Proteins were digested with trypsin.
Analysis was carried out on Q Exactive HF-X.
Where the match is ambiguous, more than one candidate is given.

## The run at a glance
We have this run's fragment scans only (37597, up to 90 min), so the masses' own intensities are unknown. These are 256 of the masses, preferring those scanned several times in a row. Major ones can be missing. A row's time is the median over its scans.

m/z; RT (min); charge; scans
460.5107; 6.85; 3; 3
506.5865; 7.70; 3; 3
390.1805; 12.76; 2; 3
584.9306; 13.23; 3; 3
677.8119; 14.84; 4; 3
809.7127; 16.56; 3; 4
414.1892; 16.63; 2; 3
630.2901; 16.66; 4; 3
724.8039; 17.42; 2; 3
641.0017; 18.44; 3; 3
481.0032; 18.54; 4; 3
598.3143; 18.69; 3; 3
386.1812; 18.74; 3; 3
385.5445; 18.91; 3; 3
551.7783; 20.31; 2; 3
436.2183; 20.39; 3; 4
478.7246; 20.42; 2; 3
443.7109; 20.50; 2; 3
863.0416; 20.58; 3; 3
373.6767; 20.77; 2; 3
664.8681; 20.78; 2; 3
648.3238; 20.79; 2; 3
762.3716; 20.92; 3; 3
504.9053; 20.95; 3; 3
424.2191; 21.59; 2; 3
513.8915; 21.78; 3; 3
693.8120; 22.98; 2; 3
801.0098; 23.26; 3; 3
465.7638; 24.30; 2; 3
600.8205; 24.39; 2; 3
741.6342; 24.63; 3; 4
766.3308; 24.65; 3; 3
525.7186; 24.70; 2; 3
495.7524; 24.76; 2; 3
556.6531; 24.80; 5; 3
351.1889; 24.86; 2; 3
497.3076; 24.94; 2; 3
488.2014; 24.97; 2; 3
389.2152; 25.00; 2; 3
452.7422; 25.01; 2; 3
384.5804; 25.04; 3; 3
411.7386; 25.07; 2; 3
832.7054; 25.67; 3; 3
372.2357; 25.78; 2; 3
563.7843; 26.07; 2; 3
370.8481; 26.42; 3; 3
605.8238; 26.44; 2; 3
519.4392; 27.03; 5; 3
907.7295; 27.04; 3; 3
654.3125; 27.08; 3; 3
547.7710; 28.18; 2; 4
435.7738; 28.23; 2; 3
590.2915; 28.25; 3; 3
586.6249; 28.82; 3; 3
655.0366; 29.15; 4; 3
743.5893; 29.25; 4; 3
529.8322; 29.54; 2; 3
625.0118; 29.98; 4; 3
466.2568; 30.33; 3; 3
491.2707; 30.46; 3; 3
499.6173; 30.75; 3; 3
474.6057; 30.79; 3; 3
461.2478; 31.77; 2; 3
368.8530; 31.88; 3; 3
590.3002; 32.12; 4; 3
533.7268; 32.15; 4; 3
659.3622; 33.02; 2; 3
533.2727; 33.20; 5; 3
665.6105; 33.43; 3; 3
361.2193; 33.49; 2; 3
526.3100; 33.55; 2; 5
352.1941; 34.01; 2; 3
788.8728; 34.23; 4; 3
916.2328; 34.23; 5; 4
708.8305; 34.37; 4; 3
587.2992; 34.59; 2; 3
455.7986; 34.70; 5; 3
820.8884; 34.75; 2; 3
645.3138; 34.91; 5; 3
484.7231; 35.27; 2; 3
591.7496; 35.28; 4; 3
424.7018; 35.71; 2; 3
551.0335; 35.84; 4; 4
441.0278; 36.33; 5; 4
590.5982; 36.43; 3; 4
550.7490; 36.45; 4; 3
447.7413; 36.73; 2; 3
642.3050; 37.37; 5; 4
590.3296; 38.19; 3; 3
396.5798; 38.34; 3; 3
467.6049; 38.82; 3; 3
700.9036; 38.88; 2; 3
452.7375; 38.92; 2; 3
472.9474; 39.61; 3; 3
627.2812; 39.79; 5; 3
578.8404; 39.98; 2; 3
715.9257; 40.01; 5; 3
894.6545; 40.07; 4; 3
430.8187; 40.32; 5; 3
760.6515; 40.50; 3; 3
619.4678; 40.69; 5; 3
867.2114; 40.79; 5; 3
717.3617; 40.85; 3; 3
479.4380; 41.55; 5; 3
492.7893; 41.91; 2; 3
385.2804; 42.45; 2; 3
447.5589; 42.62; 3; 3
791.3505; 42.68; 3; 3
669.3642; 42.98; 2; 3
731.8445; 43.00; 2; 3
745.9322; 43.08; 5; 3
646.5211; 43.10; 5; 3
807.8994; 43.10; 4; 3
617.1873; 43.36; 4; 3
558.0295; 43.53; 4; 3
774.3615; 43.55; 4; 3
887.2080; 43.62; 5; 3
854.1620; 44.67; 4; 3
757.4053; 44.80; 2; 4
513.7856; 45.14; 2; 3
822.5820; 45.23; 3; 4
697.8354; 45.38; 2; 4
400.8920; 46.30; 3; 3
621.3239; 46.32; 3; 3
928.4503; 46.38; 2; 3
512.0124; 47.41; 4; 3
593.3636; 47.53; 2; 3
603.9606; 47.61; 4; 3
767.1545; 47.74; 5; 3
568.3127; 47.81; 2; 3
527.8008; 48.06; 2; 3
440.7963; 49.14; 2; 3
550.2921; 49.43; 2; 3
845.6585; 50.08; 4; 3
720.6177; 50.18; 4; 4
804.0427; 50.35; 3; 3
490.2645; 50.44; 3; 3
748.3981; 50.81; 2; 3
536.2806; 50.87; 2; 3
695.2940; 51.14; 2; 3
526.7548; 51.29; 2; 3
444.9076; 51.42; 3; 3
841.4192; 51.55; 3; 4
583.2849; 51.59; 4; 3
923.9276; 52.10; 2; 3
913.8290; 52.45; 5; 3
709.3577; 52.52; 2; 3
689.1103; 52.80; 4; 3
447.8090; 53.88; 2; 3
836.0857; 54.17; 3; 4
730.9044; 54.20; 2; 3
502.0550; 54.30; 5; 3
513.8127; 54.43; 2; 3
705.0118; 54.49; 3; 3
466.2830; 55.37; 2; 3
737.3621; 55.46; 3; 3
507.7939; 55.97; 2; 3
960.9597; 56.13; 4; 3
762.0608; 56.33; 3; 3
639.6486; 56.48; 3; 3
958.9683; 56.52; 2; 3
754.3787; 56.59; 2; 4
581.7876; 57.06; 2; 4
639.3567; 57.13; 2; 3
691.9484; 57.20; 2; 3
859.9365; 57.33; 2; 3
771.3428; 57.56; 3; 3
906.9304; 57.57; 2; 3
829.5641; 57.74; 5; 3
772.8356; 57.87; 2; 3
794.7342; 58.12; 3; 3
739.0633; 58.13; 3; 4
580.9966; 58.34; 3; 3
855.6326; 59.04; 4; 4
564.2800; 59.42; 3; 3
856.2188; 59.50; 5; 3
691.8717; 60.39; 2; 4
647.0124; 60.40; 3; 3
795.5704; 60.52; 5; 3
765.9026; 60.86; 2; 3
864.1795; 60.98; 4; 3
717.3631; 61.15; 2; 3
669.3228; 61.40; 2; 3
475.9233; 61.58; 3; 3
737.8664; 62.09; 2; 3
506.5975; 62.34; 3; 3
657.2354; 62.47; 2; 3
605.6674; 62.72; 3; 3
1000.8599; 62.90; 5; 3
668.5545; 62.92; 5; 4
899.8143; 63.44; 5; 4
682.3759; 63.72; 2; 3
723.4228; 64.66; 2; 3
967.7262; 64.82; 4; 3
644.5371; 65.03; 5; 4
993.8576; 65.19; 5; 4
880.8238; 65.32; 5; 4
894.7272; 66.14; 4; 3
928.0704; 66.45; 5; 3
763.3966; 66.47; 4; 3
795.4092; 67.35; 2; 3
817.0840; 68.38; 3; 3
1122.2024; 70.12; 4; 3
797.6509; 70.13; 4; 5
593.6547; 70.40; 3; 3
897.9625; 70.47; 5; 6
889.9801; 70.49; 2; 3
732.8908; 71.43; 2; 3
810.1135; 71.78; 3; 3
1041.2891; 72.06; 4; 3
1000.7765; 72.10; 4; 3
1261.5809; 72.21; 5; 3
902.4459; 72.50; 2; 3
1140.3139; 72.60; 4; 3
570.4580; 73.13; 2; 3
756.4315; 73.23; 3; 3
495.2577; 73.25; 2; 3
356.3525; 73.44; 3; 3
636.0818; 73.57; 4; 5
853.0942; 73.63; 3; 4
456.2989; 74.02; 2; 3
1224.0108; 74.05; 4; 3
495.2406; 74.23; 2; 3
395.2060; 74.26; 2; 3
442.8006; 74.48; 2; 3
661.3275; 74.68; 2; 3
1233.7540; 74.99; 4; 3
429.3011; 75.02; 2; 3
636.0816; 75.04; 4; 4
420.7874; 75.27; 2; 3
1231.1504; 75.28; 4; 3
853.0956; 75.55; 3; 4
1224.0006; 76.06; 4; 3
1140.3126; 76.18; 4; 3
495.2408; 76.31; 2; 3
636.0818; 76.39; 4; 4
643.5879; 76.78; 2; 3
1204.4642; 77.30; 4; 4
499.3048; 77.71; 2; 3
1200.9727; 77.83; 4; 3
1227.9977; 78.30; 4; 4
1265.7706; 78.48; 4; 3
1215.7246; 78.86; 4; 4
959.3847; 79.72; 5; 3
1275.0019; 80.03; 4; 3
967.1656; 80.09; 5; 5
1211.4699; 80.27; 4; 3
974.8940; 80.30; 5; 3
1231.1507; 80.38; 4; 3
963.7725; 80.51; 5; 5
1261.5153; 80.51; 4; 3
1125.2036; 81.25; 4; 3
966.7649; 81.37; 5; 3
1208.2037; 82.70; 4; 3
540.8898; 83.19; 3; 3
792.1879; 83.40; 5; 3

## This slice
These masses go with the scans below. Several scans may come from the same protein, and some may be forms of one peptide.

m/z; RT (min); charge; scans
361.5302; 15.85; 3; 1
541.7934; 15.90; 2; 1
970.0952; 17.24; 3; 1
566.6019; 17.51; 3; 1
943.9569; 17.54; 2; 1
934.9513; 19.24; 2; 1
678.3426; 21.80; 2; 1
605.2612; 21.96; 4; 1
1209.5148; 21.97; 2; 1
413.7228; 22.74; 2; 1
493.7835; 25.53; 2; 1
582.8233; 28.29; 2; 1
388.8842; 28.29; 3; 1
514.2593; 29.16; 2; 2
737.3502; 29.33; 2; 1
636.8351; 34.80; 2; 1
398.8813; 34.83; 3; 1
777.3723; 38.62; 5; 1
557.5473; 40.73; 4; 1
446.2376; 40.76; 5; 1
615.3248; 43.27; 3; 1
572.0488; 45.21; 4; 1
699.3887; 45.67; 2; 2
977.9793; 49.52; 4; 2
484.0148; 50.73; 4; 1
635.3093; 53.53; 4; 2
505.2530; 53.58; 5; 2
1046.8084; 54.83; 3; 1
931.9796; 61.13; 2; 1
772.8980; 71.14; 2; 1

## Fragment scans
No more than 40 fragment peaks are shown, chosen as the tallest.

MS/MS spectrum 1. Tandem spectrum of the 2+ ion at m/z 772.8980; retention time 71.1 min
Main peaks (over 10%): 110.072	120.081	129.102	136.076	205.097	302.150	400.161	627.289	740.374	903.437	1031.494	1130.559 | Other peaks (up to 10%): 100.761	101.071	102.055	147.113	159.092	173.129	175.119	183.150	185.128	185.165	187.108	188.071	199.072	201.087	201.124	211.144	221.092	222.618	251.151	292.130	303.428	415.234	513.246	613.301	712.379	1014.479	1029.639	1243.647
Peaks accounted for:
ion	m/z
y1+	205.097
y2+	302.150
y3+	415.234
b3+	400.161
b4+	513.246
b5+	627.289
b6+	740.374
b7+	903.437
b8+	1031.494
b9+	1130.559
b10+	1243.647
a6+	712.379
int LP-CO	183.150
int LP	211.144
int HI	251.151
int YQ	292.130
imm Q	101.071
imm H	110.072
imm F	120.081
imm Y	136.076
imm W	159.092
Ranking:
#1 DFHINLYQVLPW (99%)

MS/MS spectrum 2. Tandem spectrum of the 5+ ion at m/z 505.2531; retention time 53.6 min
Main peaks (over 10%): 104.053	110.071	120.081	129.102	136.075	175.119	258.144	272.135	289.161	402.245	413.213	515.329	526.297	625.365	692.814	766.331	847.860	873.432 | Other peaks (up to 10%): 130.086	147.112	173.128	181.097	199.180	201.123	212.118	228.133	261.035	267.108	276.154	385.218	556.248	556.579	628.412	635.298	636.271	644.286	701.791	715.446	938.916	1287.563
Peaks accounted for:
ion	m/z
y1+	175.119
y2+	289.161
y3+	402.245
y4+	515.329
y5+	628.412
y6+	715.446
b11++	644.286
b13++	766.331
b14++	847.860
y2-NH3+	272.135
y3-NH3+	385.218
b16-H2O++	938.916
int LS-CO	173.128
int LS	201.123
int LN	228.133
imm M	104.053
imm Y	136.075
Ranking:
#1 TKPESERMPC[Carbamidomethyl]AEDYLSLILNR (90%)

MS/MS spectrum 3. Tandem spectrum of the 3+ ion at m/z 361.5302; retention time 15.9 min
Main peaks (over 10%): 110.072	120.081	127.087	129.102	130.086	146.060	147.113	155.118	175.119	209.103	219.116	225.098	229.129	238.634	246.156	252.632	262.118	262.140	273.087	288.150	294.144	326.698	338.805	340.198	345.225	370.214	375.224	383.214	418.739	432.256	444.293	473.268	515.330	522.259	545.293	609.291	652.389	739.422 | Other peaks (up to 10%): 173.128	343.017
Peaks accounted for:
ion	m/z
y1+	175.119
y2+	246.156
y3+	345.225
y4+	444.293
y5+	515.330
y6+	652.389
y6++	326.698
y7+	739.422
y7++	370.214
y8++	418.739
y2-NH3+	229.129
a2+	219.116
parent-CH4SO+++	340.198
int HA	209.103
int SH	225.098
imm H	110.072
Ranking:
#1 M[Oxidation]VPSHAVVAR (98%)

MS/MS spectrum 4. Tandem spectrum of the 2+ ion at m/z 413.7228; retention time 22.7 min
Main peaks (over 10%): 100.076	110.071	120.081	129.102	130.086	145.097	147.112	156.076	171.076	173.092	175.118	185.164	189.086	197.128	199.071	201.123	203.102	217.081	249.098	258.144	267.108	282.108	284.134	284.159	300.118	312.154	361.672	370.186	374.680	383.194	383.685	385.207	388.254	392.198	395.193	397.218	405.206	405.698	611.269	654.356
Peaks accounted for:
ion	m/z
y1+	156.076
y3+	284.134
y4+	397.218
y7+	654.356
b2+	173.092
a2+	145.097
parent-NH3++	405.206
int SGL	258.144
imm H	110.071
Ranking:
#1 ATSGLLGAH (98%)

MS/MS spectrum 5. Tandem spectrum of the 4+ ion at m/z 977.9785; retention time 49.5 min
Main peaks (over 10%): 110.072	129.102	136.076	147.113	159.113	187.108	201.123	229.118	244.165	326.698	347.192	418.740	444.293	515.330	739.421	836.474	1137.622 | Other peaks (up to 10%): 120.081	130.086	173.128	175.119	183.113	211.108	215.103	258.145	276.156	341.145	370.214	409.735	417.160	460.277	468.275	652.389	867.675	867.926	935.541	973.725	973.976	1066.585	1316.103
Peaks accounted for:
ion	m/z
y1+	175.119
y4+	444.293
y5+	515.330
y6+	652.389
y6++	326.698
y7+	739.421
y7++	370.214
y8+	836.474
y8++	418.740
y9+	935.541
y9++	468.275
y8-H2O++	409.735
parent-NH3++++	973.725
int VD-CO	187.108
int LN[Deamidated]-CO	201.123
int VD	215.103
int LN[Deamidated]	229.118
int KE	258.145
imm H	110.072
imm F	120.081
imm Y	136.076
parent-NH3++++ 13C	973.976
Ranking:
#1 DQYELLC[Carbamidomethyl]LN[Deamidated]NSRAPVDAFKEC[Carbamidomethyl]HLAQVPSHAVVAR (20%)
#2 DQYELLC[Carbamidomethyl]LNN[Deamidated]SRAPVDAFKEC[Carbamidomethyl]HLAQVPSHAVVAR (20%)
#3 DQ[Deamidated]YELLC[Carbamidomethyl]LNNSRAPVDAFKEC[Carbamidomethyl]HLAQVPSHAVVAR (10%)
#4 DQYELLC[Carbamidomethyl]LNNSRAPVDAFKEC[Carbamidomethyl]HLAQVPSHAVVAR as its M+1 isotope (10%)
A deamidated peptide is hard to tell from a heavier isotope of the unmodified one.

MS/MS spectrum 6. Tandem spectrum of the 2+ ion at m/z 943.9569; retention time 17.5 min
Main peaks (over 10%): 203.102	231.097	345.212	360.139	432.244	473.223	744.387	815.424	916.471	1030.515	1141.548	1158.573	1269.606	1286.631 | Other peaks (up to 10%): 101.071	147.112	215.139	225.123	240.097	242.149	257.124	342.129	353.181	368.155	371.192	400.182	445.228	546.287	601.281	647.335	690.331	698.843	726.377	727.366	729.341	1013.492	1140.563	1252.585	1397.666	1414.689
Peaks accounted for:
ion	m/z
y1+	147.112
y3+	345.212
y4+	432.244
y5+	546.287
y6+	647.335
y7+	744.387
y8+	815.424
y9+	916.471
y10+	1030.515
y11+	1158.573
y12+	1286.631
y13+	1414.689
b2+	231.097
b3+	360.139
b4+	473.223
b5+	601.281
b6+	729.341
y7-H2O+	726.377
y7-NH3+	727.366
y10-NH3+	1013.492
y11-H2O+	1140.563
y11-NH3+	1141.548
y12-NH3+	1269.606
y13-NH3+	1397.666
y13-H2O++	698.843
b3-H2O+	342.129
a2+	203.102
a4+	445.228
int LQ	242.149
int QQ	257.124
int ELQ-H2O	353.181
int ELQ	371.192
int PTNS	400.182
imm Q	101.071
Ranking:
#1 TEELQQQNTAPTNSPTK (99%)

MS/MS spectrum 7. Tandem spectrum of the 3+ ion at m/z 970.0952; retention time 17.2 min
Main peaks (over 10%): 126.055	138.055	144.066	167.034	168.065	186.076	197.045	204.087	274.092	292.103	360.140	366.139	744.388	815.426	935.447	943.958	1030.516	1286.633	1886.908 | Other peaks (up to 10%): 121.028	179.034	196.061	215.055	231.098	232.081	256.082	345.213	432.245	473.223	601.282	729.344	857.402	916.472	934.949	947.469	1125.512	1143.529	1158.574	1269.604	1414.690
Peaks accounted for:
ion	m/z
y3+	345.213
y4+	432.245
y7+	744.388
y8+	815.426
y9+	916.472
y10+	1030.516
y11+	1158.574
y12+	1286.633
y13+	1414.690
b2+	231.098
b3+	360.140
b4+	473.223
b5+	601.282
b6+	729.344
b7+	857.402
b10+	1143.529
y12-NH3+	1269.604
b10-H2O+	1125.512
HexNAc fragment	138.055
HexNAc fragment	144.066
HexNAc-2H2O	168.065
HexNAc-H2O	186.076
HexNAc	204.087
NeuAc-H2O	274.092
NeuAc	292.103
HexHexNAc	366.139
Y0++	943.958
Y0+	1886.908
Ranking:
#1 TEELQQQNTAPTNSPTK with O-linked sugar of composition HexNAc2Hex2NeuAc1 (+1021.360 Da) (unlocalised) (90%)

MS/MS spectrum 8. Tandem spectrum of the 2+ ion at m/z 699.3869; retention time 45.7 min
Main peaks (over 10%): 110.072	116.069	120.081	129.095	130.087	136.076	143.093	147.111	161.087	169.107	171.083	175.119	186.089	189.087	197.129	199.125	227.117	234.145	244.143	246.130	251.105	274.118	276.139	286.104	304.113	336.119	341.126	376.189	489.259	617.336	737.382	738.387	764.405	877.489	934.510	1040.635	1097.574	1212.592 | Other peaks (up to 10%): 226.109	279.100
Peaks accounted for:
ion	m/z
y1+	147.111
y2+	234.145
y10+	1040.635
b2+	186.089
y1-NH3+	130.087
Ranking:
#1 GQGDPEGVVLLVSK (90%)

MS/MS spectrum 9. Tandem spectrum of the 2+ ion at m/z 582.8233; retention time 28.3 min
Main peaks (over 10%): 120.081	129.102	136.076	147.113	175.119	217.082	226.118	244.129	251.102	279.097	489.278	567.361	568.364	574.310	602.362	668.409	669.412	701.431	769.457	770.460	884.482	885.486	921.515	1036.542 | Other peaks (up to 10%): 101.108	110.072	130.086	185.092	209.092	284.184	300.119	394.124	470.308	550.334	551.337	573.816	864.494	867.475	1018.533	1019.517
Peaks accounted for:
ion	m/z
y1+	175.119
y4+	489.278
y5+	602.362
y6+	701.431
y7+	864.494
y8+	921.515
y9+	1036.542
b2+	244.129
y9-H2O+	1018.533
y9-NH3+	1019.517
b2-H2O+	226.118
a1+	101.108
parent-H2O++	573.816
parent-NH3++	574.310
imm Y	136.076
Ranking:
#1 KDGYVLSLNR (99%)
Looks chimeric with: DYDTTPPVVR (2+, m/z 581.79): b2+ 279.097, b3+ 394.124, y4+ 470.308, y5+ 567.361, y6+ 668.409, y7+ 769.457, y8+ 884.482

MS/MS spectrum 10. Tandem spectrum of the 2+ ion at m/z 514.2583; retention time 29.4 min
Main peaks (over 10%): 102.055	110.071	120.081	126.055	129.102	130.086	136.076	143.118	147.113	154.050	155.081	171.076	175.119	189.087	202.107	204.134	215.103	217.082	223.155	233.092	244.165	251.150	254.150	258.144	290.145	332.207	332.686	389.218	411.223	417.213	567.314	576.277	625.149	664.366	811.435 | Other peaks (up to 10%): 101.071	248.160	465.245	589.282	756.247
Peaks accounted for:
ion	m/z
y1+	147.113
y2+	248.160
y3+	411.223
y5+	567.314
y6+	664.366
y6++	332.686
y7+	811.435
b2+	217.082
y1-H2O+	129.102
y1-NH3+	130.086
a2+	189.087
int PG	155.081
int PGV	254.150
int PGVY	417.213
imm E	102.055
imm F	120.081
imm Y	136.076
Ranking:
#1 SEFPGVYTK (99%)

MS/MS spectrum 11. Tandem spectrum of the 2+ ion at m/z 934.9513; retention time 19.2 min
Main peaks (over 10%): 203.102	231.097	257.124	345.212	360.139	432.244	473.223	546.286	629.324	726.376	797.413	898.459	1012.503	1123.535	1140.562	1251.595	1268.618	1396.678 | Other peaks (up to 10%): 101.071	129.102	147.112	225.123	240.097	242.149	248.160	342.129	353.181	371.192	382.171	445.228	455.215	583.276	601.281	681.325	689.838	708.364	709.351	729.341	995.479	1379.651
Relative to scan 6, this peptide measures about 18.01 Da lighter. Shared peaks include that scan's b3+, b4+, b5+, b6+, y1+, y3+, y4+ and y5+. Shifted by that mass: that scan's y6+ to 629.324, y7+ to 726.376, y8+ to 797.413, y9+ to 898.459, y10+ to 1012.503.
Peaks accounted for:
ion	m/z
y1+	147.112
y2+	248.160
y3+	345.212
y4+	432.244
y5+	546.286
y6+	629.324
y7+	726.376
y8+	797.413
y9+	898.459
y10+	1012.503
y11+	1140.562
y12+	1268.618
y13+	1396.678
b2+	231.097
b3+	360.139
b4+	473.223
b5+	601.281
b6+	729.341
y1-H2O+	129.102
y7-H2O+	708.364
y7-NH3+	709.351
y10-NH3+	995.479
y11-NH3+	1123.535
y12-NH3+	1251.595
y13-NH3+	1379.651
y13-H2O++	689.838
b3-H2O+	342.129
b4-H2O+	455.215
b5-H2O+	583.276
a2+	203.102
a4+	445.228
int LQ	242.149
int QQ	257.124
int TAPT[Dehydrated]	353.181
int ELQ	371.192
int PT[Dehydrated]NS	382.171
imm Q	101.071
Ranking:
#1 TEELQQQNTAPT[Dehydrated]NSPTK (90%)

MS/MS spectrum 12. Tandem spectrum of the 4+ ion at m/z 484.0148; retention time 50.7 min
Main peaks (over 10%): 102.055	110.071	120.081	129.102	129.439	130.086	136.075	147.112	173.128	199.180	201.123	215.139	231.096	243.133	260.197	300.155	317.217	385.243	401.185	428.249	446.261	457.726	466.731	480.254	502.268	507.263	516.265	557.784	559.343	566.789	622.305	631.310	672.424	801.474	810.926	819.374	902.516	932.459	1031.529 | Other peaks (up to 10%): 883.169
Peaks accounted for:
ion	m/z
y1+	147.112
y2+	260.197
y3+	317.217
y4+	446.261
y5+	559.343
y6+	672.424
y7+	801.474
y8+	902.516
b2+	201.123
b9+	932.459
b9++	466.731
b10+	1031.529
b10++	516.265
b11++	566.789
b12++	631.310
y1-H2O+	129.102
y1-NH3+	130.086
y4-H2O+	428.249
b9-H2O++	457.726
b10-H2O++	507.263
b11-H2O++	557.784
b12-H2O++	622.305
a2+	173.128
int EI-CO	215.139
int TE	231.096
int EI	243.133
int LEG	300.155
imm E	102.055
imm H	110.071
Ranking:
#1 LSLGAHDHTVTEILEGLK (99%)

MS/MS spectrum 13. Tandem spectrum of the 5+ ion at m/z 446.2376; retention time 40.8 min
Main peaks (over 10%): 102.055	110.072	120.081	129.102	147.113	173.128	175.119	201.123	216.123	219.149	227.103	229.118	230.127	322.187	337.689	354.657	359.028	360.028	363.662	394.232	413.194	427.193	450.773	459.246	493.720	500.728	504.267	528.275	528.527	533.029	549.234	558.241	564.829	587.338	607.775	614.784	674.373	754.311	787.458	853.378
Peaks accounted for:
ion	m/z
y1+	175.119
y2+	322.187
y3+	459.246
y3++	230.127
y4+	587.338
y5+	674.373
y5++	337.689
y6+	787.458
y6++	394.232
y7++	450.773
y9++	564.829
b2+	229.118
b7+	853.378
b7++	427.193
b8++	500.728
b10++	607.775
a2+	201.123
imm E	102.055
imm H	110.072
imm F	120.081
Ranking:
#1 VESDREHFVDLLLSKHFR (99%)

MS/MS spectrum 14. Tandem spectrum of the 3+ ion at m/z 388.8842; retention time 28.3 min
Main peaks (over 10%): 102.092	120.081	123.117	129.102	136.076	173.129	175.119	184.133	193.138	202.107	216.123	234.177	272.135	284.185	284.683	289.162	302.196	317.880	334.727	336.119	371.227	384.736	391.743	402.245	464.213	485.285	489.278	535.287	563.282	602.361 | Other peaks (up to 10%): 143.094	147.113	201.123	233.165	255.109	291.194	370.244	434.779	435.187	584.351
Same neutral mass as scan 9, at another charge and at about the same time. Shared peaks include that scan's y1+, y4+ and y5+.
Peaks accounted for:
ion	m/z
y1+	175.119
y2+	289.162
y3+	402.245
y4+	489.278
y5+	602.361
b4+	464.213
b5+	563.282
y2-NH3+	272.135
y5-H2O+	584.351
a5+	535.287
int DGY	336.119
int DGYV	435.187
imm Y	136.076
Ranking:
#1 KDGYVLSLNR (99%)

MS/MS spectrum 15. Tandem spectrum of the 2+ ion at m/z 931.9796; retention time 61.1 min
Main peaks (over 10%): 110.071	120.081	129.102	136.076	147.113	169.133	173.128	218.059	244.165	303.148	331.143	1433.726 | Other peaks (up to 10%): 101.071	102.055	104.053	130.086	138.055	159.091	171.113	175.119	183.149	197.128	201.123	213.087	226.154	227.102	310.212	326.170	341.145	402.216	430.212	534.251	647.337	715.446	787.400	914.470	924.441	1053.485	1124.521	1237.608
Peaks accounted for:
ion	m/z
y1+	147.113
y5+	534.251
y6+	647.337
y8+	924.441
y9+	1053.485
y10+	1124.521
y11+	1237.608
y13+	1433.726
b2+	218.059
b3+	331.143
b4+	430.212
y1-H2O+	129.102
y1-NH3+	130.086
a3+	303.148
a4+	402.216
int VP-CO	169.133
int GL	171.113
int LS-CO	173.128
int VP	197.128
int LS	201.123
int LVP	310.212
imm Q	101.071
imm E	102.055
imm Y	136.076
Ranking:
#1 C[Carbamidomethyl]GLVPVLAENYLSQDGK (90%)

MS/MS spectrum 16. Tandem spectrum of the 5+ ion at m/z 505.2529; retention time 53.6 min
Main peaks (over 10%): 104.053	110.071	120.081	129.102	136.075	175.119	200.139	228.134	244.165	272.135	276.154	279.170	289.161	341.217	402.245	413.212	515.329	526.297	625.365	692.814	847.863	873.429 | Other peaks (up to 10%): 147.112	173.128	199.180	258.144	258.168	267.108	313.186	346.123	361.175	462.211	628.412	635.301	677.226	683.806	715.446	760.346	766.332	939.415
Same precursor as scan 2 and at about the same time. Shared peaks include that scan's b13++, b14++, y1+, y2+, y3+, y4+, y5+ and y6+.
Peaks accounted for:
ion	m/z
y1+	175.119
y2+	289.161
y3+	402.245
y4+	515.329
y4++	258.168
y5+	628.412
y6+	715.446
b13++	766.332
b14++	847.863
y2-NH3+	272.135
int LN-CO	200.139
int LN	228.134
int ILN	341.217
int ESE	346.123
imm M	104.053
imm Y	136.075
Ranking:
#1 TKPESERMPC[Carbamidomethyl]AEDYLSLILNR (90%)

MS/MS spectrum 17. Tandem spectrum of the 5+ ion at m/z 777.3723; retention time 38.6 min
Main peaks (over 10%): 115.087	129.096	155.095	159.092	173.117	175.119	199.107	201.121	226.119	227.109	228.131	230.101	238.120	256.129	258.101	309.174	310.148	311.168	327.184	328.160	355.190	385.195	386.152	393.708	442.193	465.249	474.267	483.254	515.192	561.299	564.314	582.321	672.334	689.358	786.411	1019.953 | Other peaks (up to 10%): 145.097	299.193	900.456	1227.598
Peaks accounted for:
ion	m/z
y1+	175.119
y4+	474.267
y5+	561.299
y6+	689.358
y7+	786.411
y7++	393.708
y8+	900.456
y11+	1227.598
y6-NH3+	672.334
y7-NH3++	385.195
b3-H2O+	256.129
b6-H2O+	483.254
b7-H2O+	582.321
a2+	145.097
int TP	199.107
int PQ	226.119
int PC[Carbamidomethyl]Q	386.152
int PETN	442.193
int PC[Carbamidomethyl]QE	515.192
imm W	159.092
Ranking:
#1 ATTVAGVPC[Carbamidomethyl]QEWAAQEPHHHSIFTPETNPQSGLER (60%)

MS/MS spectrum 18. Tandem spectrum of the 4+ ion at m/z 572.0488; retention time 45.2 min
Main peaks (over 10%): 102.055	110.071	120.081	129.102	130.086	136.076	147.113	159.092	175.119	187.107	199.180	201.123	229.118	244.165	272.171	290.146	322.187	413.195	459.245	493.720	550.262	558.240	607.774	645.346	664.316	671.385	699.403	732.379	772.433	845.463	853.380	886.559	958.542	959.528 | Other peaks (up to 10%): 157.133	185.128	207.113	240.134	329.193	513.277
Against scan 13, this peptide measures about 58.01 Da heavier. Recurring here: that scan's b2+, b7+, b10++, y1+, y2+ and y3+. Shifted by that mass: scan 13's y4+ to 645.346, y5+ to 732.379, y6+ to 845.463.
Peaks accounted for:
ion	m/z
y1+	175.119
y2+	322.187
y3+	459.245
y4+	645.346
y5+	732.379
y6+	845.463
y7+	958.542
b2+	229.118
b7+	853.380
b9++	550.262
b10++	607.774
b11++	664.316
a2+	201.123
imm E	102.055
imm H	110.071
imm F	120.081
Ranking:
#1 VESDREHFVDLLLSK[Carboxymethyl]HFR (75%)

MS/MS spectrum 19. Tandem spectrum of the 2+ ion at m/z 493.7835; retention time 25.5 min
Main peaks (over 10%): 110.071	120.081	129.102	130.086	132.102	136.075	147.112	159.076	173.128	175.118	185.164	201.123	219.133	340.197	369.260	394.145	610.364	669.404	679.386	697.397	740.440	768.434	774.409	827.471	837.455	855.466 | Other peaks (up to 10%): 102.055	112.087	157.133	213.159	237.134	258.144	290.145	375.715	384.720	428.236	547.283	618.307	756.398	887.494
Peaks accounted for:
ion	m/z
y1+	132.102
y2+	219.133
y7+	618.307
y8+	774.409
y9+	887.494
b2+	213.159
b3+	369.260
b6+	610.364
b7+	697.397
b8+	768.434
b8++	384.720
b9+	855.466
b9++	428.236
y2-H2O+	201.123
y8-H2O+	756.398
b7-H2O+	679.386
b7-H2O++	340.197
b8-H2O++	375.715
b9-H2O+	837.455
a2+	185.164
a7+	669.404
a8+	740.440
a9+	827.471
int SA	159.076
imm R-NH3	112.087
Ranking:
#1 VLRPGSSASL (99%)

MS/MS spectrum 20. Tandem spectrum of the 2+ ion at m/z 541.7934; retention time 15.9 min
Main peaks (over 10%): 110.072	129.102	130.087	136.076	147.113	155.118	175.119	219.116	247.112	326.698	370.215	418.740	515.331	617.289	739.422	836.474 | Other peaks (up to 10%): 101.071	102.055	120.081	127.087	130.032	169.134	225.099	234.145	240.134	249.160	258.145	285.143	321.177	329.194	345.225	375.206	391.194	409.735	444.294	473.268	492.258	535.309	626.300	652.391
The same neutral mass as scan 3, in a different charge state and at about the same time. The peaks in common include scan 3's y3+, y4+, y5+, y6+, y6++, y7+, y7++ and y8++.
Peaks accounted for:
ion	m/z
y1+	175.119
y3+	345.225
y4+	444.294
y5+	515.331
y6+	652.391
y6++	326.698
y7+	739.422
y7++	370.215
y8+	836.474
y8++	418.740
b2+	247.112
y8-H2O++	409.735
a2+	219.116
int SH	225.099
int PSHAV	492.258
imm H	110.072
Ranking:
#1 M[Oxidation]VPSHAVVAR (99%)

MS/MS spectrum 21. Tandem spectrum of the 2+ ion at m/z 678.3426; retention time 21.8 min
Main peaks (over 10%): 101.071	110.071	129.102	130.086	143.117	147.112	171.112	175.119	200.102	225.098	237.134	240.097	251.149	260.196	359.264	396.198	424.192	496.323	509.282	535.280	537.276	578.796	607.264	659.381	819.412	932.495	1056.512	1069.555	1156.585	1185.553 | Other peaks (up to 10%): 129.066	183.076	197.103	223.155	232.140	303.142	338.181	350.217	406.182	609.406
Peaks accounted for:
ion	m/z
y1+	175.119
y2+	232.140
y7+	659.381
y8+	819.412
y9+	932.495
y10+	1069.555
y10++	535.280
y11+	1156.585
y11++	578.796
b2+	200.102
b4+	424.192
b5+	537.276
b8++	406.182
b2-NH3+	183.076
a4+	396.198
a5+	509.282
int IG-CO	143.117
int IG	171.112
int SH-CO	197.103
int HL-CO	223.155
int SH	225.098
int HL	251.149
int SHL	338.181
imm Q	101.071
imm H	110.071
Ranking:
#1 AQSHLC[Carbamidomethyl]GGSIIGR (99%)

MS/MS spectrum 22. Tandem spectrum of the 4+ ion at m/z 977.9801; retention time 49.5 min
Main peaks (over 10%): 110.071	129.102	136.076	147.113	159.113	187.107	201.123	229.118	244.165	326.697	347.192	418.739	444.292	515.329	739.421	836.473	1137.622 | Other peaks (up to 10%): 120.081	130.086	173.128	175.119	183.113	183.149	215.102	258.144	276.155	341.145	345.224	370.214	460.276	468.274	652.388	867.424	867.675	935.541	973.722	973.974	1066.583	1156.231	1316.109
Peaks accounted for:
ion	m/z
y1+	175.119
y3+	345.224
y4+	444.292
y5+	515.329
y6+	652.388
y6++	326.697
y7+	739.421
y7++	370.214
y8+	836.473
y8++	418.739
y9+	935.541
y9++	468.274
parent-NH3++++	973.722
int VD-CO	187.107
int LN[Deamidated]-CO	201.123
int VD	215.102
int LN[Deamidated]	229.118
int KE	258.144
imm H	110.071
imm F	120.081
imm Y	136.076
parent-NH3++++ 13C	973.974
Ranking:
#1 DQYELLC[Carbamidomethyl]LN[Deamidated]NSRAPVDAFKEC[Carbamidomethyl]HLAQVPSHAVVAR (20%)
#2 DQYELLC[Carbamidomethyl]LNN[Deamidated]SRAPVDAFKEC[Carbamidomethyl]HLAQVPSHAVVAR (20%)
#3 DQ[Deamidated]YELLC[Carbamidomethyl]LNNSRAPVDAFKEC[Carbamidomethyl]HLAQVPSHAVVAR (10%)
#4 DQYELLC[Carbamidomethyl]LNNSRAPVDAFKEC[Carbamidomethyl]HLAQVPSHAVVAR as its M+1 isotope (5%)
A deamidated peptide is hard to tell from a heavier isotope of the unmodified one.

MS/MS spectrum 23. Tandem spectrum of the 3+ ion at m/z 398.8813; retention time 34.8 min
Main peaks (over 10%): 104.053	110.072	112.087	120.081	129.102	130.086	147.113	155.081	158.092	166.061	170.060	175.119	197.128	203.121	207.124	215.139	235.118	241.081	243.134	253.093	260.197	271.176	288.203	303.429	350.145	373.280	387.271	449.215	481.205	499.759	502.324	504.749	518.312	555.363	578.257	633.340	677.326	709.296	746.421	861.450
Peaks accounted for:
ion	m/z
y1+	175.119
y2+	288.203
y3+	387.271
y4+	518.312
y5+	633.340
y6+	746.421
y7+	861.450
y8++	499.759
b2+	197.128
b4+	449.215
b6+	677.326
y1-NH3+	158.092
y2-NH3+	271.176
int PH-CO	207.124
int PH	235.118
int HD	253.093
int PHD	350.145
int HDLD	481.205
int PHDLD	578.257
int PHDLDM	709.296
imm M	104.053
imm H	110.072
imm R-NH3	112.087
Ranking:
#1 VPHDLDMVLR (99%)

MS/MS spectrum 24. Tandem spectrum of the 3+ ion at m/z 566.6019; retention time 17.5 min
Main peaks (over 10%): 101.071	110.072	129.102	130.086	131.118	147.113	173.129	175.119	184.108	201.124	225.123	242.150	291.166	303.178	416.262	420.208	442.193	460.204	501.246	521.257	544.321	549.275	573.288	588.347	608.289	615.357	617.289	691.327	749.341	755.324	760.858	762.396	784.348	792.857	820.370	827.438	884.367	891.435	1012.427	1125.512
Peaks accounted for:
ion	m/z
y1+	147.113
y3+	291.166
y4+	420.208
y5+	521.257
y6+	608.289
y7+	755.324
y8+	884.367
y9+	1012.427
y10+	1125.512
y13++	749.341
y14++	792.857
b2+	201.124
b5+	573.288
y1-H2O+	129.102
y1-NH3+	130.086
y7-CH4SO+	691.327
y8-CH4SO+	820.370
y14-CH4SO++	760.858
y14-NH3++	784.348
a2+	173.129
int SDKE	460.204
imm Q	101.071
Ranking:
#1 ISDKELQEM[Oxidation]STEGSK (99%)

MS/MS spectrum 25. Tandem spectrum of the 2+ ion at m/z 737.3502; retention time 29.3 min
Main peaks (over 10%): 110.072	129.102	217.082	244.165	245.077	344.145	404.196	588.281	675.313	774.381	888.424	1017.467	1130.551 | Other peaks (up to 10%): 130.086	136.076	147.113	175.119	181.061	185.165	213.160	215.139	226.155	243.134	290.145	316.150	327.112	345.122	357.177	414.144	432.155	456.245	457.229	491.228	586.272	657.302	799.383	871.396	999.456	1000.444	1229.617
Peaks accounted for:
ion	m/z
y1+	147.113
y2+	244.165
y3+	404.196
y4+	491.228
y5+	588.281
y6+	675.313
y7+	774.381
y8+	888.424
y9+	1017.467
y10+	1130.551
y11+	1229.617
b2+	245.077
b3+	344.145
b4+	457.229
b5+	586.272
b7+	799.383
y1-H2O+	129.102
y1-NH3+	130.086
y2-H2O+	226.155
y6-H2O+	657.302
y8-NH3+	871.396
y9-H2O+	999.456
y9-NH3+	1000.444
a2+	217.082
a3+	316.150
int VL-CO	185.165
int VL	213.160
int LE-CO	215.139
int LE	243.134
int PSC[Carbamidomethyl]-H2O	327.112
int PSC[Carbamidomethyl]	345.122
int LEN	357.177
int SPSC[Carbamidomethyl]	432.155
int VLEN	456.245
Ranking:
#1 DEVLENVSPSC[Carbamidomethyl]PK (99%)

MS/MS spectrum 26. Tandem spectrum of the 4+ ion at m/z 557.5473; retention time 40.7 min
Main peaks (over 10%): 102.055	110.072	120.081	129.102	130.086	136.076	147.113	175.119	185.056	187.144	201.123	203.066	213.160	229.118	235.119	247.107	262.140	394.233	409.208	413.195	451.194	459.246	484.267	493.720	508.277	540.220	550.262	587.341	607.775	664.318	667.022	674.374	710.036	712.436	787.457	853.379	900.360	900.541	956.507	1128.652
Same neutral mass as scan 13, in a different charge state and at about the same time. The peaks in common include that scan's b7+, b10++, y1+, y3+, y4+, y5+, y6+ and y6++.
Peaks accounted for:
ion	m/z
y1+	175.119
y3+	459.246
y4+	587.341
y5+	674.374
y6+	787.457
y6++	394.233
y7+	900.541
y9+	1128.652
y15++	956.507
y16+++	667.022
y17+++	710.036
b2+	229.118
b7+	853.379
b9++	550.262
b10++	607.775
b11++	664.318
a2+	201.123
int SD-H2O	185.056
int SD	203.066
imm E	102.055
imm H	110.072
imm F	120.081
Ranking:
#1 VESDREHFVDLLLSKHFR (99%)

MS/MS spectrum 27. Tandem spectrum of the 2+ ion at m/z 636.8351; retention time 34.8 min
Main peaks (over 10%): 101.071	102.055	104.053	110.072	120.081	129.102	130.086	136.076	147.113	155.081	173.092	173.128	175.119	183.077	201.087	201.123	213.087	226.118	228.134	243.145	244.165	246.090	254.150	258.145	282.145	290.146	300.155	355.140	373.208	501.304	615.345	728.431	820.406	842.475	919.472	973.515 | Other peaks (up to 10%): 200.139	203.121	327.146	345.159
Peaks accounted for:
ion	m/z
y4+	373.208
y5+	501.304
y6+	615.345
y7+	728.431
y8+	842.475
y9+	973.515
b2+	201.087
b3+	300.155
y2-H2O+	201.123
y3-H2O+	258.145
b2-H2O+	183.077
b3-H2O+	282.145
a1+	102.055
a2+	173.092
int VMN	345.159
imm M	104.053
Ranking:
#1 EAVMNINKPGSL (99%)

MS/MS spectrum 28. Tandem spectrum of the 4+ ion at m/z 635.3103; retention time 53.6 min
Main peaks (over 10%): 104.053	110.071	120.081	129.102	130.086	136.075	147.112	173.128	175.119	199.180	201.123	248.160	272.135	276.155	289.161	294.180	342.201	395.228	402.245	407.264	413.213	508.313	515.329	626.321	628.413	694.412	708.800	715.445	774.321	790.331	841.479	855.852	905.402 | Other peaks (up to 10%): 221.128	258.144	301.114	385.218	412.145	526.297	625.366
Relative to scan 2, the neutral mass is about 15.98 Da heavier. The peaks in common include that scan's y1+, y2+, y3+, y4+, y5+ and y6+. Shifted by that mass, divided by the ion's charge: that scan's b13++ to 774.321, b14++ to 855.852.
Peaks accounted for:
ion	m/z
y1+	175.119
y2+	289.161
y3+	402.245
y4+	515.329
y5+	628.413
y6+	715.445
b13++	774.321
b14++	855.852
y2-NH3+	272.135
y3-NH3+	385.218
int LS-CO	173.128
int LS	201.123
imm M	104.053
imm Y	136.075
Ranking:
#1 TKPESERM[Oxidation]PC[Carbamidomethyl]AEDYLSLILNR (75%)
#2 TKP[Oxidation]ESERMPC[Carbamidomethyl]AEDYLSLILNR (5%)
#3 TKPESERMP[Oxidation]C[Carbamidomethyl]AEDYLSLILNR (5%)
The fragments leave the site open.

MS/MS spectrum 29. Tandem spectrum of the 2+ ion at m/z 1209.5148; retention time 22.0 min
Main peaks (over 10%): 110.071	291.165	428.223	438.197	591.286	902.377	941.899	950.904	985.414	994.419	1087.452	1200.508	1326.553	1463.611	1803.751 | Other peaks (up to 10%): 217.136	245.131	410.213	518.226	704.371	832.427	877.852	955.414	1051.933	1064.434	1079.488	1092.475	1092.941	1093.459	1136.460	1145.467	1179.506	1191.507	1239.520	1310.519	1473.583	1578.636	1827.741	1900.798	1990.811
Peaks accounted for:
ion	m/z
y3+	291.165
y4+	428.223
y5+	591.286
y6+	704.371
y8+	832.427
y10+	1079.488
y11+	1239.520
y12+	1326.553
y13+	1463.611
y14+	1578.636
y16+	1803.751
y16++	902.377
y17+	1900.798
y17++	950.904
y18++	994.419
y19++	1051.933
y20++	1087.452
b2+	245.131
b5+	518.226
b9+	955.414
b10+	1092.475
b11+	1179.506
b17+	1827.741
b18+	1990.811
b19++	1064.434
b20++	1092.941
b21++	1136.460
y4-H2O+	410.213
y17-H2O++	941.899
y18-H2O++	985.414
a2+	217.136
parent-H2O++	1200.508
int PPQD	438.197
imm H	110.071
Ranking:
#1 MLADSPPQDHSC[Carbamidomethyl]C[Carbamidomethyl]SGALYHGSK (99%)

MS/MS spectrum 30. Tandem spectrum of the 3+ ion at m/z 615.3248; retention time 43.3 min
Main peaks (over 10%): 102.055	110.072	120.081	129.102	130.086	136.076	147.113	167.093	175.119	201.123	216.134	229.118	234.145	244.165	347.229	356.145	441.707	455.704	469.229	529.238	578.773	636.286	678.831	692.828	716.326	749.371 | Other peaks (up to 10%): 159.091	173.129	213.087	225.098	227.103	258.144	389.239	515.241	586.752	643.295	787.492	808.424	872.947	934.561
Peaks accounted for:
ion	m/z
y1+	147.113
y2+	234.145
y3+	347.229
y7+	787.492
y8+	934.561
y13++	808.424
y14++	872.947
b2+	229.118
b6+	716.326
b7++	455.704
b8++	529.238
b9++	578.773
b10++	636.286
b11++	692.828
b12++	749.371
y1-H2O+	129.102
y1-NH3+	130.086
y2-H2O+	216.134
a2+	201.123
imm E	102.055
imm H	110.072
imm F	120.081
Ranking:
#1 VESDREH[Carbamidomethyl]FVDLLLSK (65%)

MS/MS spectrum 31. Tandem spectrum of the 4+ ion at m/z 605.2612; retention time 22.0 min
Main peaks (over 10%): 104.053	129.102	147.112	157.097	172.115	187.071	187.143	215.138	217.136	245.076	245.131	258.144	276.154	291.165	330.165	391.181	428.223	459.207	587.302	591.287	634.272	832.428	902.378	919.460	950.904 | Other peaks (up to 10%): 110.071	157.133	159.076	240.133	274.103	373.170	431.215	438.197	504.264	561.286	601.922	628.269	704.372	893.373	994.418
The same neutral mass as scan 29, in a different charge state and at about the same time. The peaks in common include scan 29's y3+, y4+, y5+, y6+, y8+, y16++, y17++ and y18++.
Peaks accounted for:
ion	m/z
y1+	147.112
y3+	291.165
y4+	428.223
y5+	591.287
y6+	704.372
y8+	832.428
y9+	919.460
y16++	902.378
y16+++	601.922
y17++	950.904
y17+++	634.272
y18++	994.418
b2+	245.131
y1-H2O+	129.102
y16-H2O++	893.373
a2+	217.136
int AD-CO	159.076
int AD	187.071
int ADS	274.103
int PPQD	438.197
imm M	104.053
imm H	110.071
Ranking:
#1 MLADSPPQDHSC[Carbamidomethyl]C[Carbamidomethyl]SGALYHGSK (99%)

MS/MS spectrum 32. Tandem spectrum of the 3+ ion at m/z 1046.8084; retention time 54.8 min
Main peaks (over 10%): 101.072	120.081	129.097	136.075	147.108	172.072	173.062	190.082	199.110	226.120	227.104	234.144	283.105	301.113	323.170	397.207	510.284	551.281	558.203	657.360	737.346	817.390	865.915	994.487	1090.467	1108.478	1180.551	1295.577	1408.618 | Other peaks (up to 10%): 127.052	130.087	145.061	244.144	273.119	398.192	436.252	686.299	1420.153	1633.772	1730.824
Peaks accounted for:
ion	m/z
y2+	234.144
y3+	397.207
y3++	199.110
y5+	657.360
y8+	994.487
y10+	1180.551
y11+	1295.577
y14+	1633.772
y14++	817.390
y15+	1730.824
y15++	865.915
b3+	301.113
y1-NH3+	130.087
b3-H2O+	283.105
a2+	145.061
a3+	273.119
int QP	226.120
int PE	227.104
int PPQ	323.170
int PPQL	436.252
int PPQLD	551.281
int PESED	558.203
int PESEDK	686.299
imm F	120.081
imm Y	136.075
Ranking:
#1 N[Deamidated]GQPESEDKYGTTPPQLDADSSYFLYSK (60%)
#2 NGQ[Deamidated]PESEDKYGTTPPQLDADSSYFLYSK (30%)
The fragments leave the site open.

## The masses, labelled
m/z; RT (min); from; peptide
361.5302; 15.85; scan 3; M[Oxidation]VPSHAVVAR
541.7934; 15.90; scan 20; M[Oxidation]VPSHAVVAR
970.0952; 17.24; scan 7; TEELQQQNTAPTNSPTK and O-linked sugar of composition HexNAc2Hex2NeuAc1 (+1021.360 Da), position not fixed by the fragments
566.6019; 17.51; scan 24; ISDKELQEM[Oxidation]STEGSK
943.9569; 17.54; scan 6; TEELQQQNTAPTNSPTK
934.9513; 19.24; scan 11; TEELQQQNTAPT[Dehydrated]NSPTK
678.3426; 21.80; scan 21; AQSHLC[Carbamidomethyl]GGSIIGR
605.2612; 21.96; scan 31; MLADSPPQDHSC[Carbamidomethyl]C[Carbamidomethyl]SGALYHGSK
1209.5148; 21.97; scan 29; MLADSPPQDHSC[Carbamidomethyl]C[Carbamidomethyl]SGALYHGSK
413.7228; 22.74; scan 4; ATSGLLGAH
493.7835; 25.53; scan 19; VLRPGSSASL
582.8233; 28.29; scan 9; KDGYVLSLNR
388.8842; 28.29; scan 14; KDGYVLSLNR
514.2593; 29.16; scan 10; SEFPGVYTK
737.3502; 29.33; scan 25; DEVLENVSPSC[Carbamidomethyl]PK
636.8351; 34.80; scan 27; EAVMNINKPGSL
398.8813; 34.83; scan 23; VPHDLDMVLR
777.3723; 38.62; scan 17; ATTVAGVPC[Carbamidomethyl]QEWAAQEPHHHSIFTPETNPQSGLER (uncertain)
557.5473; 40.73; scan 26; VESDREHFVDLLLSKHFR
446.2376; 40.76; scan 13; VESDREHFVDLLLSKHFR
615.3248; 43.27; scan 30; VESDREH[Carbamidomethyl]FVDLLLSK (uncertain)
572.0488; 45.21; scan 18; VESDREHFVDLLLSK[Carboxymethyl]HFR (uncertain)
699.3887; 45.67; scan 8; GQGDPEGVVLLVSK
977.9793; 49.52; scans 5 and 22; DQYELLC[Carbamidomethyl]LN[Deamidated]NSRAPVDAFKEC[Carbamidomethyl]HLAQVPSHAVVAR (only a guess)
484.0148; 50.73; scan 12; LSLGAHDHTVTEILEGLK
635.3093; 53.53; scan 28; TKPESERM[Oxidation]PC[Carbamidomethyl]AEDYLSLILNR (site uncertain)
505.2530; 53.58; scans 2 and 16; TKPESERMPC[Carbamidomethyl]AEDYLSLILNR
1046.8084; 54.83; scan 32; N[Deamidated]GQPESEDKYGTTPPQLDADSSYFLYSK (site uncertain)
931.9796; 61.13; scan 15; C[Carbamidomethyl]GLVPVLAENYLSQDGK
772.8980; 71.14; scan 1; DFHINLYQVLPW